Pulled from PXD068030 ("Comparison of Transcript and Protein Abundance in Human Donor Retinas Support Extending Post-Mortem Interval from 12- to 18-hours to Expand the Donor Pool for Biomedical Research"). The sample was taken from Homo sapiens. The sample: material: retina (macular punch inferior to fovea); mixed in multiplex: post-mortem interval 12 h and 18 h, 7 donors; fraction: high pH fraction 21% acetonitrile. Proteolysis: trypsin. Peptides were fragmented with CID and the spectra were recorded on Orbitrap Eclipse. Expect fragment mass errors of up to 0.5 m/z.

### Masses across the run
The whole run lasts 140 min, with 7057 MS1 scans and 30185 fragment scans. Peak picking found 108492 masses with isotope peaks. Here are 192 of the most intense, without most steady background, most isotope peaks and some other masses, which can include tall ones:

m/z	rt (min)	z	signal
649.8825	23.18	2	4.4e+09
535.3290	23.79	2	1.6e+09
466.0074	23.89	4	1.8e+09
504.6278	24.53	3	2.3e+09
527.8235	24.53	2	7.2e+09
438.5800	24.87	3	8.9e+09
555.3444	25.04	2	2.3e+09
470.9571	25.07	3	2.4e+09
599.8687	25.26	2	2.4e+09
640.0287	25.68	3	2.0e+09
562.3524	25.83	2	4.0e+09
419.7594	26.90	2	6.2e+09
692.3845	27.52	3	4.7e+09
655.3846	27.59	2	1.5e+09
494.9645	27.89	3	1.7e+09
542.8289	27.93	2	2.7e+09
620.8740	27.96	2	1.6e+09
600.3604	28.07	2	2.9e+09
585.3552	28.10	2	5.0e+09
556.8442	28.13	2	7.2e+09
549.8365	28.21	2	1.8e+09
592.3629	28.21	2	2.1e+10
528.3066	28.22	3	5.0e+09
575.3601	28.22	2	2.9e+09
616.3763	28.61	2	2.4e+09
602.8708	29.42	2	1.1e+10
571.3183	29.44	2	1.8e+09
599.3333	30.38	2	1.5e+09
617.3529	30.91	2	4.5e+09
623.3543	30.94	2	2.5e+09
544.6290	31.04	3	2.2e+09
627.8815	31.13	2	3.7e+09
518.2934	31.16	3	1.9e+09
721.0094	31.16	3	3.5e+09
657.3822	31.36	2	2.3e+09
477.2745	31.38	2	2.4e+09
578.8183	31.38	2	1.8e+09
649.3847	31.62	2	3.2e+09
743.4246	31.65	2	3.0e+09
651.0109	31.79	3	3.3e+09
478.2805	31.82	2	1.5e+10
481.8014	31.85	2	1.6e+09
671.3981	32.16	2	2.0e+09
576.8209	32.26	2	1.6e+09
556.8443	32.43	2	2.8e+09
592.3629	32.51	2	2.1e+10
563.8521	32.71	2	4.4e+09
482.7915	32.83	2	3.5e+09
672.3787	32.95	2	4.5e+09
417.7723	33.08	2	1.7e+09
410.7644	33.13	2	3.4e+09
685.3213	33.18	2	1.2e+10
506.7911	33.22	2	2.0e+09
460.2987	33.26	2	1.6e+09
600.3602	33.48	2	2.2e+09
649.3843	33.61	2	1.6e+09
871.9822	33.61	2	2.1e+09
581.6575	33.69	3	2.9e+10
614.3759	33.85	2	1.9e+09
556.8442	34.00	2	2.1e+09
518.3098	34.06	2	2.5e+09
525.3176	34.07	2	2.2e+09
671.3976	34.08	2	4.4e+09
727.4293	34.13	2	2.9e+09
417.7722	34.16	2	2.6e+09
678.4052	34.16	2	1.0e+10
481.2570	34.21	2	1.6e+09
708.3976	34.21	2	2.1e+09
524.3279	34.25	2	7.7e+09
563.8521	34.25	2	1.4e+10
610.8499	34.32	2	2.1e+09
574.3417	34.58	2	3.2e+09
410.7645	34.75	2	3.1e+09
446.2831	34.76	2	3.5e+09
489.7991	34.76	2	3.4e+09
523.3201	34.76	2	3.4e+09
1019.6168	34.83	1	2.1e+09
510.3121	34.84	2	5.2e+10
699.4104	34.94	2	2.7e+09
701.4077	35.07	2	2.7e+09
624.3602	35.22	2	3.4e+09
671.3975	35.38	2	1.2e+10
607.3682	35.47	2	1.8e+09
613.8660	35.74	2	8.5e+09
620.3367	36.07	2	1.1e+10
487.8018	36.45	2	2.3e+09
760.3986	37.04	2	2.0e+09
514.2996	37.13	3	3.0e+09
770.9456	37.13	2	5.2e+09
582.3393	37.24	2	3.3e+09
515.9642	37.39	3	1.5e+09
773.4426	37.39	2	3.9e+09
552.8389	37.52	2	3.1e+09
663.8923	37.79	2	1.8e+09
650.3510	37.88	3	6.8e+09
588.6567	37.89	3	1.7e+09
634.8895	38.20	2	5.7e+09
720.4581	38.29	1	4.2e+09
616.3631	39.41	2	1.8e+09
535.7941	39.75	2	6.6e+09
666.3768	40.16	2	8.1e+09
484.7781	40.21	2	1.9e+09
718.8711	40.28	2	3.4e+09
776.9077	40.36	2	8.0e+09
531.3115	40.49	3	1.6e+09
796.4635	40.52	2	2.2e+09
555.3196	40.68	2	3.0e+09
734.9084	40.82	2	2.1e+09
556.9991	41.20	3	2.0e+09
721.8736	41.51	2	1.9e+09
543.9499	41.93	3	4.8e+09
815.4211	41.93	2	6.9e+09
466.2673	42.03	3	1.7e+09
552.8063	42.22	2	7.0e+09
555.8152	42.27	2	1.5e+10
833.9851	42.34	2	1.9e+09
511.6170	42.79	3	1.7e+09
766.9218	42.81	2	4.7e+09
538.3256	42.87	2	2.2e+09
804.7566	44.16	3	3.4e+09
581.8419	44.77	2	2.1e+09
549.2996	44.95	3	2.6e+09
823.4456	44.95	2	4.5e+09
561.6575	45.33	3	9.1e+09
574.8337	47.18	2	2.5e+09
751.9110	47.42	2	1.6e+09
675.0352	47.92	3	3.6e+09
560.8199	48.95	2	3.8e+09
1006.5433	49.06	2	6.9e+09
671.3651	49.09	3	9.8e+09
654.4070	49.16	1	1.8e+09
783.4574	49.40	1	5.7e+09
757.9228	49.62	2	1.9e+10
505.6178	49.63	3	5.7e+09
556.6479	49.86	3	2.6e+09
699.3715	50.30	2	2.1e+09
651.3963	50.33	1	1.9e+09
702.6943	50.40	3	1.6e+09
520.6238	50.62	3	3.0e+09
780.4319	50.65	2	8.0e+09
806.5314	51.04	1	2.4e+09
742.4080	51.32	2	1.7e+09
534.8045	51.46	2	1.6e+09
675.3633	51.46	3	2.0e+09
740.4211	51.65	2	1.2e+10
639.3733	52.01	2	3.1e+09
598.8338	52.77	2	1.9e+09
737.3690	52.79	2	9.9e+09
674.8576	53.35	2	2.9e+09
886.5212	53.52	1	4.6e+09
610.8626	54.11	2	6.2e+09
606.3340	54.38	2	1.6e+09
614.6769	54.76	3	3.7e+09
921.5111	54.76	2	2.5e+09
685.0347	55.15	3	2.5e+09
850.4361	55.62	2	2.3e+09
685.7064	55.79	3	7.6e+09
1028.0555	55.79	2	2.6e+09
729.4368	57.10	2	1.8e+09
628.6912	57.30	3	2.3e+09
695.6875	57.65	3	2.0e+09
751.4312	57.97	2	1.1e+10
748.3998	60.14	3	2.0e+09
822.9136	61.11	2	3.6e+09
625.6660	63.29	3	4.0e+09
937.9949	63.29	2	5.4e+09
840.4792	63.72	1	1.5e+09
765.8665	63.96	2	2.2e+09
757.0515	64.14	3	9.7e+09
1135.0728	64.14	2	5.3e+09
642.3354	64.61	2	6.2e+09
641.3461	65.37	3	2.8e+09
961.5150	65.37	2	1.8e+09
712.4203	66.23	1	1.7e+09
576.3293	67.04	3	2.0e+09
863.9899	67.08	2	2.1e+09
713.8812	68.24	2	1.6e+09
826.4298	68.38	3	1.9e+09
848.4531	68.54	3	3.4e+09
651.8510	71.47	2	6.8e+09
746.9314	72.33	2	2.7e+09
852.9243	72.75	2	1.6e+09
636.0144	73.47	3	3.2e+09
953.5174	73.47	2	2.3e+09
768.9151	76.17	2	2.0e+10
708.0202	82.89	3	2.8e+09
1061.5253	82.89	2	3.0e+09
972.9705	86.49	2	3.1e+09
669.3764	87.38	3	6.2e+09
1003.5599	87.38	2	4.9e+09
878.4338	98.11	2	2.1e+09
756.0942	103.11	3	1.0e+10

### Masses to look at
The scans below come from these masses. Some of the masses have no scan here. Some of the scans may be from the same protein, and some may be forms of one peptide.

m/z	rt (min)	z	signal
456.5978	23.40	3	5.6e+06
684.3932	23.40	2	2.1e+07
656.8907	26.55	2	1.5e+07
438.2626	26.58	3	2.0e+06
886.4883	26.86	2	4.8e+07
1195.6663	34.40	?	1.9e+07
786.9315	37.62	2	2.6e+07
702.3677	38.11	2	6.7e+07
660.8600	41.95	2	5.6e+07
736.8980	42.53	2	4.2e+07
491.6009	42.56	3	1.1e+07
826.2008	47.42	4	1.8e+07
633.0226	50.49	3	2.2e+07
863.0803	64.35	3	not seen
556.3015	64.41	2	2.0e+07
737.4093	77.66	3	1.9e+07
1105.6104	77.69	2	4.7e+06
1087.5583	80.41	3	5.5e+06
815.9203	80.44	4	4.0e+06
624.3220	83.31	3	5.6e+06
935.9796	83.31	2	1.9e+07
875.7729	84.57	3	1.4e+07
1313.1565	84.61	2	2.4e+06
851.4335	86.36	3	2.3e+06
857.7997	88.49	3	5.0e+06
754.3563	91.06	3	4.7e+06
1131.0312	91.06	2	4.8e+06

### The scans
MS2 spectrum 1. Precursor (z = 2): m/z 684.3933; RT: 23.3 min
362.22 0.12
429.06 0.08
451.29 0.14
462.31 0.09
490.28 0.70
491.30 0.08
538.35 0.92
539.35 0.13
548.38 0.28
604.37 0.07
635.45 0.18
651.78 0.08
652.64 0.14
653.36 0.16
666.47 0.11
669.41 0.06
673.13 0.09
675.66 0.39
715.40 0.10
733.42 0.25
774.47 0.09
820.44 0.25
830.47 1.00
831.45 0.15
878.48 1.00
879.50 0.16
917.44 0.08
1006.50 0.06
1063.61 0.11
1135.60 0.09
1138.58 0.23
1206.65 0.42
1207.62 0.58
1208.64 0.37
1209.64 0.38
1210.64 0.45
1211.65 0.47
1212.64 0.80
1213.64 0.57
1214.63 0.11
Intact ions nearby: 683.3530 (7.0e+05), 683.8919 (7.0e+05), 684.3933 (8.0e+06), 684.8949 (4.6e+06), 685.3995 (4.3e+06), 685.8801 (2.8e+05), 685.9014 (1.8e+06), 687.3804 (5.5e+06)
Annotated peaks: 362.22 = b1+, 451.29 = y1+, 462.31 = a2+, 490.28 = b2+, 491.30 = b2+ isotope, 538.35 = y2+, 539.35 = y2+ isotope, 635.45 = y3-H2O+, 653.36 = y3+, 675.66 = parent-H2O++, 715.40 = b4+, 830.47 = b5+, 831.45 = b5+ isotope, 878.48 = y5+, 879.50 = y5+ isotope, 917.44 = b6+, 1006.50 = y6+
Best match: (tmtpro)-GQPQN(deam)SK(tmtpro) 98%

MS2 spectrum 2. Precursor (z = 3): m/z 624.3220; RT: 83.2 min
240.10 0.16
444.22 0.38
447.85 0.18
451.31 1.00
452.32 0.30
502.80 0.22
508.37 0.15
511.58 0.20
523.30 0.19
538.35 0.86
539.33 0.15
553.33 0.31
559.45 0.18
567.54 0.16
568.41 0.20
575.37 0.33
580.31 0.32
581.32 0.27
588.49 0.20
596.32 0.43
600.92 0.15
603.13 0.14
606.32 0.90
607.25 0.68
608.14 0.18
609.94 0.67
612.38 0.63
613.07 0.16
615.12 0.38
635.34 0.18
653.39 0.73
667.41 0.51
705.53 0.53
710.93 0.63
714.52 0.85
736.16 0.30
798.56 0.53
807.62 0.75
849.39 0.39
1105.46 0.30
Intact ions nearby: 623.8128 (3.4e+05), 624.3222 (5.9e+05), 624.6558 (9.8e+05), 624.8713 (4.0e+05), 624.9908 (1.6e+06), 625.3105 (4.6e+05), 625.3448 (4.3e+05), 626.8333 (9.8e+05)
Annotated peaks: 240.10 = b2-H2O+, 444.22 = b3+, 447.85 = y5++, 451.31 = y1+, 452.32 = y1+ isotope, 502.80 = y6-H2O++, 511.58 = y6++, 538.35 = y2+, 539.33 = y2+ isotope, 553.33 = b8++, 559.45 = y7-H2O++, 568.41 = y7++, 600.92 = b9-H2O++, 609.94 = b9++, 635.34 = y3-H2O+, 653.39 = y3+, 667.41 = b10++, 710.93 = b11++, 714.52 = y9++, 736.16 = b5+, 807.62 = y10++, 849.39 = b6+, 1105.46 = b8+
Best match: (ac)-SQWYELQQLDSK(tmtpro) 99%

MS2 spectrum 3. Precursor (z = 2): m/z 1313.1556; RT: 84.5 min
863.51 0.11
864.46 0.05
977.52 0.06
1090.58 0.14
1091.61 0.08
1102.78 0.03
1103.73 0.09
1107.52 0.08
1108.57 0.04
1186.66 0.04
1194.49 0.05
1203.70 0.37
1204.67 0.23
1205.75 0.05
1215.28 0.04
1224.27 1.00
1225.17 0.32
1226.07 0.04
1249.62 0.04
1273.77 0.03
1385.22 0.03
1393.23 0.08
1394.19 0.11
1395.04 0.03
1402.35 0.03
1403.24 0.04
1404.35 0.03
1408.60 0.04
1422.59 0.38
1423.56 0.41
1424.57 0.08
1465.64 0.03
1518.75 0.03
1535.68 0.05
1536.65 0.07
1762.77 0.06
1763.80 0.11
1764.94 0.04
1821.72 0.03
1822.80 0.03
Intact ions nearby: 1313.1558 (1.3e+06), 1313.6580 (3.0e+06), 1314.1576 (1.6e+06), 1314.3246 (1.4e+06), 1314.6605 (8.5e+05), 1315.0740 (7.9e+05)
Annotated peaks: 863.51 = b5+, 864.46 = b5+ isotope, 977.52 = b6+, 1090.58 = b7+, 1091.61 = b7+ isotope, 1107.52 = y9+, 1108.57 = y9+ isotope, 1186.66 = b8-NH3+, 1194.49 = y10+, 1203.70 = b8+, 1204.67 = b8+ isotope, 1422.59 = y12+, 1423.56 = y12+ isotope, 1518.75 = b11+, 1535.68 = y13+, 1762.77 = y15+
Best match: (tmtpro)-LQTTDNLLPMSPEEFDEVSR 90%

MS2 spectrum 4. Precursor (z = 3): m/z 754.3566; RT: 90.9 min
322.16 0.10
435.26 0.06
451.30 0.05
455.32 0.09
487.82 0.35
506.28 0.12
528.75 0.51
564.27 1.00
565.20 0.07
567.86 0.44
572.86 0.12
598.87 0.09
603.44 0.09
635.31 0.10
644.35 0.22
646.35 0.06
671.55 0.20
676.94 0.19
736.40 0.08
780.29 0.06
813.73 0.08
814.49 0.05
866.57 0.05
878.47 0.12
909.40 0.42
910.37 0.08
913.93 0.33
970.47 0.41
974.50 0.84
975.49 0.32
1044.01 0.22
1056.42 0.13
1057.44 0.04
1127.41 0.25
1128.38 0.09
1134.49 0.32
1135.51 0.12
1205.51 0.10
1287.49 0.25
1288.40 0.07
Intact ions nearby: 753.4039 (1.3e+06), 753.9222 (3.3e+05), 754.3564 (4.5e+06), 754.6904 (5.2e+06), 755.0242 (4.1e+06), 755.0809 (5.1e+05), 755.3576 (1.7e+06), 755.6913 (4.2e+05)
Annotated peaks: 322.16 = y2+, 435.26 = y3+, 455.32 = b5++, 487.82 = y8++, 506.28 = y4+, 528.75 = b6++, 564.27 = b7++, 567.86 = y9++, 603.44 = y10++, 635.31 = y5+, 644.35 = b8++, 676.94 = y11++, 780.29 = b4+, 813.73 = b11++, 878.47 = b12++, 909.40 = b5+, 910.37 = b5+ isotope, 913.93 = b13++, 970.47 = b14++, 974.50 = y8+, 975.49 = y8+ isotope, 1044.01 = b15++, 1056.42 = b6+, 1057.44 = b6+ isotope, 1127.41 = b7+, 1128.38 = b7+ isotope, 1134.49 = y9+, 1135.51 = y9+ isotope, 1205.51 = y10+, 1287.49 = b8+, 1288.40 = b8+ isotope
Best match: (tmtpro)-AC(cam)DEEFAC(cam)PELEALFR 99%

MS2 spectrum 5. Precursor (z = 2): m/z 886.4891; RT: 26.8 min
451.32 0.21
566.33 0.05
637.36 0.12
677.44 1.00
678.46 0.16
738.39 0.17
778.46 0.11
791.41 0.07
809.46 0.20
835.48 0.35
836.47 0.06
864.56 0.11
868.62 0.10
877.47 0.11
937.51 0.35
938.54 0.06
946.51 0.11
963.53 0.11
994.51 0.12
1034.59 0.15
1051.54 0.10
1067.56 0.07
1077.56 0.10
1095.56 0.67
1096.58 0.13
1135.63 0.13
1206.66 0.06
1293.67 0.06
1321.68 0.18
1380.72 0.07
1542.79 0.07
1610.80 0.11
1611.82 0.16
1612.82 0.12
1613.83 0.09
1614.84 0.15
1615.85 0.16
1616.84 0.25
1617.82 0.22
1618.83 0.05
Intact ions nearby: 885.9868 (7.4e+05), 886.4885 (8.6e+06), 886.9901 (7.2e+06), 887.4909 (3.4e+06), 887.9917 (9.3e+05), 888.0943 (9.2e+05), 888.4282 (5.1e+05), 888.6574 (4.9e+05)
Annotated peaks: 451.32 = y1+ or a2+, 566.33 = b3+, 637.36 = b4+, 677.44 = y3+, 678.46 = y3+ isotope, 738.39 = b5+, 778.46 = y4+, 791.41 = b6-H2O+, 809.46 = b6+, 835.48 = y5+, 836.47 = y5+ isotope, 877.47 = parent-H2O++, 937.51 = b7+, 938.54 = b7+ isotope, 946.51 = y6-NH3+, 963.53 = y6+, 994.51 = b8+, 1034.59 = y7+, 1067.56 = a9+, 1077.56 = b9-H2O+, 1095.56 = b9+, 1096.58 = b9+ isotope, 1135.63 = y8+, 1206.66 = y9+, 1321.68 = b11+, 1380.72 = y11+
Best match: (tmtpro)-SSSATAQGTPEK(tmtpro) 99%

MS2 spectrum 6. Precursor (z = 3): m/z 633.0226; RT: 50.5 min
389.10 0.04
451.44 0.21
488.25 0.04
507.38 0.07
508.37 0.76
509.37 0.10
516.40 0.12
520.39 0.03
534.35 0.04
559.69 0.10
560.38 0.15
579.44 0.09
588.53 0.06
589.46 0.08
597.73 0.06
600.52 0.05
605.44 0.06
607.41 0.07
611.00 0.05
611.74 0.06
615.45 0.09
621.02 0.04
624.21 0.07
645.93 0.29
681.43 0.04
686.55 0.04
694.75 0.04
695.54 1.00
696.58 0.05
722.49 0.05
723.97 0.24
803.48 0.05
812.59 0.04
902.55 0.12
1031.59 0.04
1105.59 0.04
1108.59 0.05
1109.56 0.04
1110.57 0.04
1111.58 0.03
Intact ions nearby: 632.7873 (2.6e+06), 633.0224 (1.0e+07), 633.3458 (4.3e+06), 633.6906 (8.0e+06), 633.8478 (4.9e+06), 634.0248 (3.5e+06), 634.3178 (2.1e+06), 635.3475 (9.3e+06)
Annotated peaks: 451.44 = y1+, 507.38 = b7-H2O++, 508.37 = y2+, 509.37 = y2+ isotope, 516.40 = b7++, 559.69 = b8++, 579.44 = b9-H2O++, 588.53 = b9++, 589.46 = y3-H2O+, 607.41 = y3+, 645.93 = b10++, 695.54 = b11++, 722.49 = y4+, 723.97 = b12++, 803.48 = b5+, 902.55 = b6+, 1031.59 = b7+
Best match: (tmtpro)-AINEAVESGDVGK(tmtpro) 99%

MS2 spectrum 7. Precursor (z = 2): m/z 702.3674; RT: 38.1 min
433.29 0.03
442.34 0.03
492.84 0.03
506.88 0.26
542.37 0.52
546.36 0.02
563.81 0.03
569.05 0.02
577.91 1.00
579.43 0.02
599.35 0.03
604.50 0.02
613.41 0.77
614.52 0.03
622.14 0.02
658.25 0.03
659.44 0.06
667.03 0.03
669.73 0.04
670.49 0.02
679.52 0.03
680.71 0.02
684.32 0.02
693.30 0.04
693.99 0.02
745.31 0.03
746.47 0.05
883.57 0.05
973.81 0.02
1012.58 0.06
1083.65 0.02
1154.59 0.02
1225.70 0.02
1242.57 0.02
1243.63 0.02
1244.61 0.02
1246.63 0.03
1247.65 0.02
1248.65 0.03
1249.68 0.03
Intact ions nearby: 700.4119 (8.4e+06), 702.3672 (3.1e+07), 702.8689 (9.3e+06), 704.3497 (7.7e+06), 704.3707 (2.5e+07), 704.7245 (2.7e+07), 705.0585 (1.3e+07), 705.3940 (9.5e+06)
Annotated peaks: 506.88 = b6++, 542.37 = b7++, 546.36 = b2+, 577.91 = b8++, 613.41 = b9++, 658.25 = y6+, 659.44 = b3+, 745.31 = y7+, 746.47 = b4+, 883.57 = b5+, 1012.58 = b6+, 1083.65 = b7+, 1154.59 = b8+, 1225.70 = b9+
Best match: (tmtpro)-LQISHEAAAC(cam) 99%

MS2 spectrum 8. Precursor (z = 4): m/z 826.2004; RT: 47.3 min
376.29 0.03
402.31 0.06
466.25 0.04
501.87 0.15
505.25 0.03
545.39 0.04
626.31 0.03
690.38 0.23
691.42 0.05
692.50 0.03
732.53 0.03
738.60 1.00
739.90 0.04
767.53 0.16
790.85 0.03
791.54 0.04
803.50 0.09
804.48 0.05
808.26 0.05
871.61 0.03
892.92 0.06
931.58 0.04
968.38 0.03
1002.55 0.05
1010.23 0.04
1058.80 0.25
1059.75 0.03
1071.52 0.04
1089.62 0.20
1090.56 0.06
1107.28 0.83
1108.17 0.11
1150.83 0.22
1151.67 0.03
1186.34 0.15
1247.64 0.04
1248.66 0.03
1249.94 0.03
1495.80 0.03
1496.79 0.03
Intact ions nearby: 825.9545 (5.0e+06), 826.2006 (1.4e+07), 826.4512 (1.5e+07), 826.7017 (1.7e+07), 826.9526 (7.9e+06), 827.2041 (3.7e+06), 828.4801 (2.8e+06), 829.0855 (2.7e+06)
Annotated peaks: 376.29 = b1+, 501.87 = b7++, 505.25 = b2+, 626.31 = y5+, 690.38 = b4+, 691.42 = b4+ isotope, 738.60 = y18+++, 767.53 = y19+++, 803.50 = b5+, 931.58 = b6+, 1002.55 = b7+, 1010.23 = y16++, 1058.80 = y17++, 1071.52 = b8-H2O+, 1089.62 = b8+, 1090.56 = b8+ isotope, 1107.28 = y18++, 1150.83 = y19++, 1186.34 = y20++
Best match: (tmtpro)-AEGQLQASPPGAAEGHLEK(tmtpro)PVPEPQR 99%

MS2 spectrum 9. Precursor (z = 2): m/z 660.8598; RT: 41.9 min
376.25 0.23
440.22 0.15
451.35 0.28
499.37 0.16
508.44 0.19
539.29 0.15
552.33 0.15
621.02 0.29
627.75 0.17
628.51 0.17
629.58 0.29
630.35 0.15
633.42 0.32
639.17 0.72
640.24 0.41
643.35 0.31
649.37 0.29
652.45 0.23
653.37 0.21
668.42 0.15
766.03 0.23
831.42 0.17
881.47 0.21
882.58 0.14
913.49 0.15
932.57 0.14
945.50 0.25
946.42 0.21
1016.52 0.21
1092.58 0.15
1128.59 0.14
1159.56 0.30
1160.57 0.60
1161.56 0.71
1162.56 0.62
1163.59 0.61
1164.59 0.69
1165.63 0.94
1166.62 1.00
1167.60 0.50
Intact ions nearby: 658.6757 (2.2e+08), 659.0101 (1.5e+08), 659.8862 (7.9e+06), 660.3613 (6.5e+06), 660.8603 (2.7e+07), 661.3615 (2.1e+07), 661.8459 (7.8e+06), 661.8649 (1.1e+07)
Annotated peaks: 376.25 = b1+, 539.29 = b2+, 668.42 = b3+, 831.42 = b4+, 932.57 = b5+, 945.50 = y7+, 1128.59 = b7-H2O+
Best match: (tmtpro)-AYEYTTIR 70%

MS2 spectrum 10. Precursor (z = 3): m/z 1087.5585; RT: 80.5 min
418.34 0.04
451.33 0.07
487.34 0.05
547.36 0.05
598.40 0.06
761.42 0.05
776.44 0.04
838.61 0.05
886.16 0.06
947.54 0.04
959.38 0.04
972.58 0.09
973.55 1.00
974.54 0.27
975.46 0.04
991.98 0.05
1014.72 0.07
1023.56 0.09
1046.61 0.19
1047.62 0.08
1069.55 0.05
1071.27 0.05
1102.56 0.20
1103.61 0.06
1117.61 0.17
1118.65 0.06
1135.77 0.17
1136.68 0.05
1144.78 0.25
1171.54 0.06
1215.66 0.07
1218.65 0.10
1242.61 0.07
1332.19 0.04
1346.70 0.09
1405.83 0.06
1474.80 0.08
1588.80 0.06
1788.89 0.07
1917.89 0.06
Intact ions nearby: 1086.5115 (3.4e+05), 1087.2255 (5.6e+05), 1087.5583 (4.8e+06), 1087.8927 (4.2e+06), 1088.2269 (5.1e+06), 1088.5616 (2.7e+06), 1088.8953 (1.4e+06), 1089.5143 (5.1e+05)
Annotated peaks: 418.34 = b1+, 451.33 = y1+, 487.34 = y5++, 547.36 = b2+, 598.40 = y2+, 761.42 = y3+, 776.44 = b5+, 838.61 = b14++, 886.16 = b15-H2O++, 947.54 = b7+, 959.38 = b16++, 973.55 = y5+, 974.54 = y5+ isotope, 1014.72 = b17-H2O++, 1023.56 = b17++, 1046.61 = b8+, 1047.62 = b8+ isotope, 1071.27 = b18-H2O++, 1102.56 = y6+, 1103.61 = y6+ isotope, 1117.61 = b9+, 1118.65 = b9+ isotope, 1135.77 = b19-H2O++, 1144.78 = b19++, 1215.66 = y7+, 1218.65 = b10+, 1332.19 = b22++, 1346.70 = b11+, 1405.83 = b23++, 1474.80 = b12+, 1588.80 = b13+, 1788.89 = b15+, 1917.89 = b16+
Best match: (tmtpro)-IEGGN(deam)GNVATQQNSLEQLEPDYFK(tmtpro) 90%

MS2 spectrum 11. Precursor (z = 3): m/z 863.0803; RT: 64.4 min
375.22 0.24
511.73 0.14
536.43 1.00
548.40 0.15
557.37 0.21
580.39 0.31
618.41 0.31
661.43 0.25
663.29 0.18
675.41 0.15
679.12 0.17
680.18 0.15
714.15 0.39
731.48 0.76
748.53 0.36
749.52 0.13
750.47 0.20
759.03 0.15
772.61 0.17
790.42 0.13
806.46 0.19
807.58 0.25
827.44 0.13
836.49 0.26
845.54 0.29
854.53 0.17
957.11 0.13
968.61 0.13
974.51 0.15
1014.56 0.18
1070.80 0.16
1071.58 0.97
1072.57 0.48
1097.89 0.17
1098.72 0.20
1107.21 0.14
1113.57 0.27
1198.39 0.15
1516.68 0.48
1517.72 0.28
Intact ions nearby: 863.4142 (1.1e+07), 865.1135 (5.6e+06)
Annotated peaks: 375.22 = y3+, 536.43 = y10++, 557.37 = b7++, 675.41 = y6+, 759.03 = b10++, 806.46 = y7+, 807.58 = b11++, 836.49 = b5-H2O+, 854.53 = b5+, 957.11 = b14++, 974.51 = y9+, 1014.56 = b6+, 1071.58 = y10+, 1072.57 = y10+ isotope, 1107.21 = b17++, 1113.57 = b7+, 1516.68 = b10+, 1517.72 = b10+ isotope
Best match: (tmtpro)-EGYTVC(cam)VDC(cam)QPPAMNSVSLR 90%

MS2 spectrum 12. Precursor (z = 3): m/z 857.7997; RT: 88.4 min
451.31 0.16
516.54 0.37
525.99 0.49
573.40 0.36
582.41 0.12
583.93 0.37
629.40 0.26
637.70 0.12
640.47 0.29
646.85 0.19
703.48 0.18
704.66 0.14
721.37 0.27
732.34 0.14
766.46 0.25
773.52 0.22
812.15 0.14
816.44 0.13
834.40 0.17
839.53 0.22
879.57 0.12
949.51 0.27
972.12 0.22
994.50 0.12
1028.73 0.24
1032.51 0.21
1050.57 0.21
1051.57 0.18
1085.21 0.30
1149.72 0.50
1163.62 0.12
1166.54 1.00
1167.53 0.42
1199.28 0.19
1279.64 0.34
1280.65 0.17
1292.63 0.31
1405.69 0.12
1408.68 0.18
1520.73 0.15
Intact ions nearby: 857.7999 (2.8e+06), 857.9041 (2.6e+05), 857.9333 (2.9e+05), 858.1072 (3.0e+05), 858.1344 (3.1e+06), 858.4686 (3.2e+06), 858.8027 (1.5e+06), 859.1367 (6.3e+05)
Annotated peaks: 582.41 = b8++, 583.93 = y10++, 629.40 = y5+, 640.47 = y11++, 646.85 = y17+++ or b9++, 703.48 = b10++, 721.37 = b4+, 766.46 = y6+, 812.15 = y14++, 816.44 = b5-H2O+, 834.40 = b5+, 879.57 = y7+, 949.51 = b6+, 972.12 = b15++, 994.50 = y8+, 1028.73 = b16++, 1032.51 = b7-H2O+, 1050.57 = b7+, 1051.57 = y9+, 1085.21 = b17++, 1149.72 = b18++, 1163.62 = b8+, 1166.54 = y10+, 1167.53 = y10+ isotope, 1199.28 = b19++, 1279.64 = y11+, 1280.65 = y11+ isotope, 1292.63 = b9+, 1405.69 = b10+, 1408.68 = y12+, 1520.73 = b11+
Best match: (tmtpro)-ELSSIDTLEIN(deam)GDIHLLEVR 99%

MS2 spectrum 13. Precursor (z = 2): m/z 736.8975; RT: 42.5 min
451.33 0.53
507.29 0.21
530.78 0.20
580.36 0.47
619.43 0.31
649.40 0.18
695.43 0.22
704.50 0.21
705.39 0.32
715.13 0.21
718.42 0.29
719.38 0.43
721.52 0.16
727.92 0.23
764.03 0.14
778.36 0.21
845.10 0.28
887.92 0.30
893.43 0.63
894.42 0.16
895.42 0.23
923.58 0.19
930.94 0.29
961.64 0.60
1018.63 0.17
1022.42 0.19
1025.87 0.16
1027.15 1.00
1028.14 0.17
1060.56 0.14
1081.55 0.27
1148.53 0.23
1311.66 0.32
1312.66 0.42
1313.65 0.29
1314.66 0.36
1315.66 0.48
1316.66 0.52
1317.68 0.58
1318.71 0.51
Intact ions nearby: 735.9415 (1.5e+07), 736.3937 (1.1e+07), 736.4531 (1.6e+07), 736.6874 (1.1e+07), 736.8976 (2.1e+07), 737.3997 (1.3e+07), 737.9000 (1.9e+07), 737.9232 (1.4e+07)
Annotated peaks: 451.33 = y1+, 580.36 = y2+, 649.40 = b3+, 695.43 = y3+, 727.92 = parent-H2O++, 778.36 = b4+, 893.43 = b5+, 894.42 = b5+ isotope, 895.42 = y5+, 1022.42 = b6+, 1081.55 = y6+
Best match: (tmtpro)-SWAEDEK(tmtpro) 99%

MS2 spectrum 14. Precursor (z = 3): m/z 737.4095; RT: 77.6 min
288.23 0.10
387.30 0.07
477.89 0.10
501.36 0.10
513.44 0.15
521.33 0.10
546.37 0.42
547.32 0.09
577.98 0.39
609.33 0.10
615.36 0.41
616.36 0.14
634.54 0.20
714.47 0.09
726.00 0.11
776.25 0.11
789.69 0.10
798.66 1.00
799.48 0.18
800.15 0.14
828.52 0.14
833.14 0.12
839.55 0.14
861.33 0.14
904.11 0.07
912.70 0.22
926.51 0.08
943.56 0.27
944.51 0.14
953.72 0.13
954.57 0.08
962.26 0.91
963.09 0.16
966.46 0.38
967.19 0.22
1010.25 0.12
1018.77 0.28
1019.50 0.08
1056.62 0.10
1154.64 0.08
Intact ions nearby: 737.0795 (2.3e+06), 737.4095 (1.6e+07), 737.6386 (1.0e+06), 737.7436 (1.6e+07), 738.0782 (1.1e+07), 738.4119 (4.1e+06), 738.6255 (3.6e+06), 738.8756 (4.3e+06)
Annotated peaks: 288.23 = y2+, 387.30 = y3+, 501.36 = y4+, 513.44 = b7++, 546.37 = b2+, 547.32 = b2+ isotope, 577.98 = b8++, 615.36 = y5+, 616.36 = y5+ isotope, 634.54 = b9++, 714.47 = y6+, 789.69 = b12-H2O++, 798.66 = b12++, 828.52 = y7+, 833.14 = y15++, 839.55 = b5+, 912.70 = b14++, 926.51 = y8-NH3+ or a6+, 943.56 = y8+, 944.51 = y8+ isotope, 962.26 = b15++, 1018.77 = b16++, 1056.62 = y9+, 1154.64 = b8+
Best match: (tmtpro)-QLPPVDAELDNVNNVLR 99%

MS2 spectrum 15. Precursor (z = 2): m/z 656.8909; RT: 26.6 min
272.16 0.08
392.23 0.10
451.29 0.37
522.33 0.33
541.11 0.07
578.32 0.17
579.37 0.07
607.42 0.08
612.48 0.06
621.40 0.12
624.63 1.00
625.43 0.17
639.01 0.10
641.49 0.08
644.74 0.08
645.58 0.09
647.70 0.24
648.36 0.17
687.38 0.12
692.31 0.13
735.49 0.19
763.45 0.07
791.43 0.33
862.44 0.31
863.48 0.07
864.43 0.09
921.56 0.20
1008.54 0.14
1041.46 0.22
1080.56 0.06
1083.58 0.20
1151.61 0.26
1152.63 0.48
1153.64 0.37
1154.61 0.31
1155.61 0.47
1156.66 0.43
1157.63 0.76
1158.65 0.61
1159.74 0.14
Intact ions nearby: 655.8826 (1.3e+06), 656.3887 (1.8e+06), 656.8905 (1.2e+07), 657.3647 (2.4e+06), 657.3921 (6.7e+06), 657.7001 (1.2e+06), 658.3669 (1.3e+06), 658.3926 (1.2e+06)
Annotated peaks: 392.23 = b1+, 451.29 = y1+, 522.33 = y2+, 578.32 = b3+, 579.37 = b3+ isotope, 621.40 = y3+, 647.70 = parent-H2O++, 692.31 = b4+, 735.49 = y4+, 763.45 = a5+, 791.43 = b5+, 862.44 = b6+, 863.48 = b6+ isotope, 864.43 = y5+, 921.56 = y6+
Best match: (tmtpro)-SGENVAK(tmtpro) 99%

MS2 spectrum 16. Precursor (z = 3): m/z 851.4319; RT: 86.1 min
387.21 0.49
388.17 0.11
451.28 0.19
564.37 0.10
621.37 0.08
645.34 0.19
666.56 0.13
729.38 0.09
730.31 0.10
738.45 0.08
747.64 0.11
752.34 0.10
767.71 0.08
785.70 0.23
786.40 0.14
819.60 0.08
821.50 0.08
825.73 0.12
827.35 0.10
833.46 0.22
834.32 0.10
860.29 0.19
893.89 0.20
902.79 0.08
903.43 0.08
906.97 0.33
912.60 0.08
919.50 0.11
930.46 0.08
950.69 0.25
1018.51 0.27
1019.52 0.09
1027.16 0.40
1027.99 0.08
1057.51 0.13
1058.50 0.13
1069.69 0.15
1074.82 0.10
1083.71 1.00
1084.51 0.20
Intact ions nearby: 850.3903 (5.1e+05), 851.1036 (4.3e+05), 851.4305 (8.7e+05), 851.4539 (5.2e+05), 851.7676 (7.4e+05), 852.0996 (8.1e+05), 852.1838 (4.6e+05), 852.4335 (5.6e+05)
Annotated peaks: 387.21 = y3+, 388.17 = y3+ isotope, 666.56 = b10++, 730.31 = y6+, 767.71 = y13++, 919.50 = b6+, 930.46 = y8+, 1027.16 = b16++, 1058.50 = y9+, 1083.71 = b17++
Best match: (tmtpro)-TDLDGLVQQGYQSLN(deam)DIPDR 80%

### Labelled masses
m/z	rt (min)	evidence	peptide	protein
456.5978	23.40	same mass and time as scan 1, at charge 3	(tmtpro)-GQPQN(deam)SK(tmtpro)	NDUFV3 (or a close relative)
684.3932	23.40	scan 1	(tmtpro)-GQPQN(deam)SK(tmtpro)	NDUFV3 (or a close relative)
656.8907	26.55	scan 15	(tmtpro)-SGENVAK(tmtpro)	PTCD3
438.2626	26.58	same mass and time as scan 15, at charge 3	(tmtpro)-SGENVAK(tmtpro)	PTCD3
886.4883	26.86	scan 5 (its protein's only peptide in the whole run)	(tmtpro)-SSSATAQGTPEK(tmtpro)	FAM210A (rests on one peptide)
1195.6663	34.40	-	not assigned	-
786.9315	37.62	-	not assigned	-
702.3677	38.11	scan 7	(tmtpro)-LQISHEAAAC(cam)	DHX9
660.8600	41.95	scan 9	(tmtpro)-AYEYTTIR (uncertain)	KCNV2, if the peptide is right
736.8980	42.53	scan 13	(tmtpro)-SWAEDEK(tmtpro)	LAMB2
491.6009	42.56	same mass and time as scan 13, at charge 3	(tmtpro)-SWAEDEK(tmtpro)	LAMB2
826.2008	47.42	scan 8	(tmtpro)-AEGQLQASPPGAAEGHLEK(tmtpro)PVPEPQR	NDUFV3
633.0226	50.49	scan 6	(tmtpro)-AINEAVESGDVGK(tmtpro)	IQGAP1
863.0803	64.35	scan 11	(tmtpro)-EGYTVC(cam)VDC(cam)QPPAMNSVSLR	SBSPON
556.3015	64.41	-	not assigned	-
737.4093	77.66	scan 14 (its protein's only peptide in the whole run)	(tmtpro)-QLPPVDAELDNVNNVLR	PROM1 (rests on one peptide)
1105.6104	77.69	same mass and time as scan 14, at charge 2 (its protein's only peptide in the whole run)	(tmtpro)-QLPPVDAELDNVNNVLR	PROM1 (rests on one peptide)
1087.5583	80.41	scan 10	(tmtpro)-IEGGN(deam)GNVATQQNSLEQLEPDYFK(tmtpro)	EBAG9
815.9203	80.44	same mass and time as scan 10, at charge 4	(tmtpro)-IEGGN(deam)GNVATQQNSLEQLEPDYFK(tmtpro)	EBAG9
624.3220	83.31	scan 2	(ac)-SQWYELQQLDSK(tmtpro)	STAT1
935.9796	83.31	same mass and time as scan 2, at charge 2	(ac)-SQWYELQQLDSK(tmtpro)	STAT1
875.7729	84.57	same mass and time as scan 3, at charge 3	(tmtpro)-LQTTDNLLPMSPEEFDEVSR	STAT1
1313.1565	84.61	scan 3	(tmtpro)-LQTTDNLLPMSPEEFDEVSR	STAT1
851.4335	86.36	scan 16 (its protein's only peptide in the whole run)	(tmtpro)-TDLDGLVQQGYQSLN(deam)DIPDR (uncertain)	PROM1, if the peptide is right (rests on one peptide)
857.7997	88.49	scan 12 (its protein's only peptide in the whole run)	(tmtpro)-ELSSIDTLEIN(deam)GDIHLLEVR	LGALS8 (rests on one peptide)
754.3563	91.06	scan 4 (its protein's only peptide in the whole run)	(tmtpro)-AC(cam)DEEFAC(cam)PELEALFR	ADCY1 (rests on one peptide)
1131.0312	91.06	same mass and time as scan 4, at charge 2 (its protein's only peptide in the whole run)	(tmtpro)-AC(cam)DEEFAC(cam)PELEALFR	ADCY1 (rests on one peptide)

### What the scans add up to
- Scans 1 and 8: 2 peptides of Isoform 2 of NADH dehydrogenase [ubiquinone] flavoprotein 3, mitochondrial (NDUFV3, P56181-2). These scans cover residues 44-50 and 318-343 of its 473 residues. 1 of the peptides could also come from a close relative.
- Scans 2 and 3: 2 peptides of Signal transducer and activator of transcription 1-alpha/beta (STAT1, P42224). These scans cover residues 2-13 and 717-736 of its 750 residues.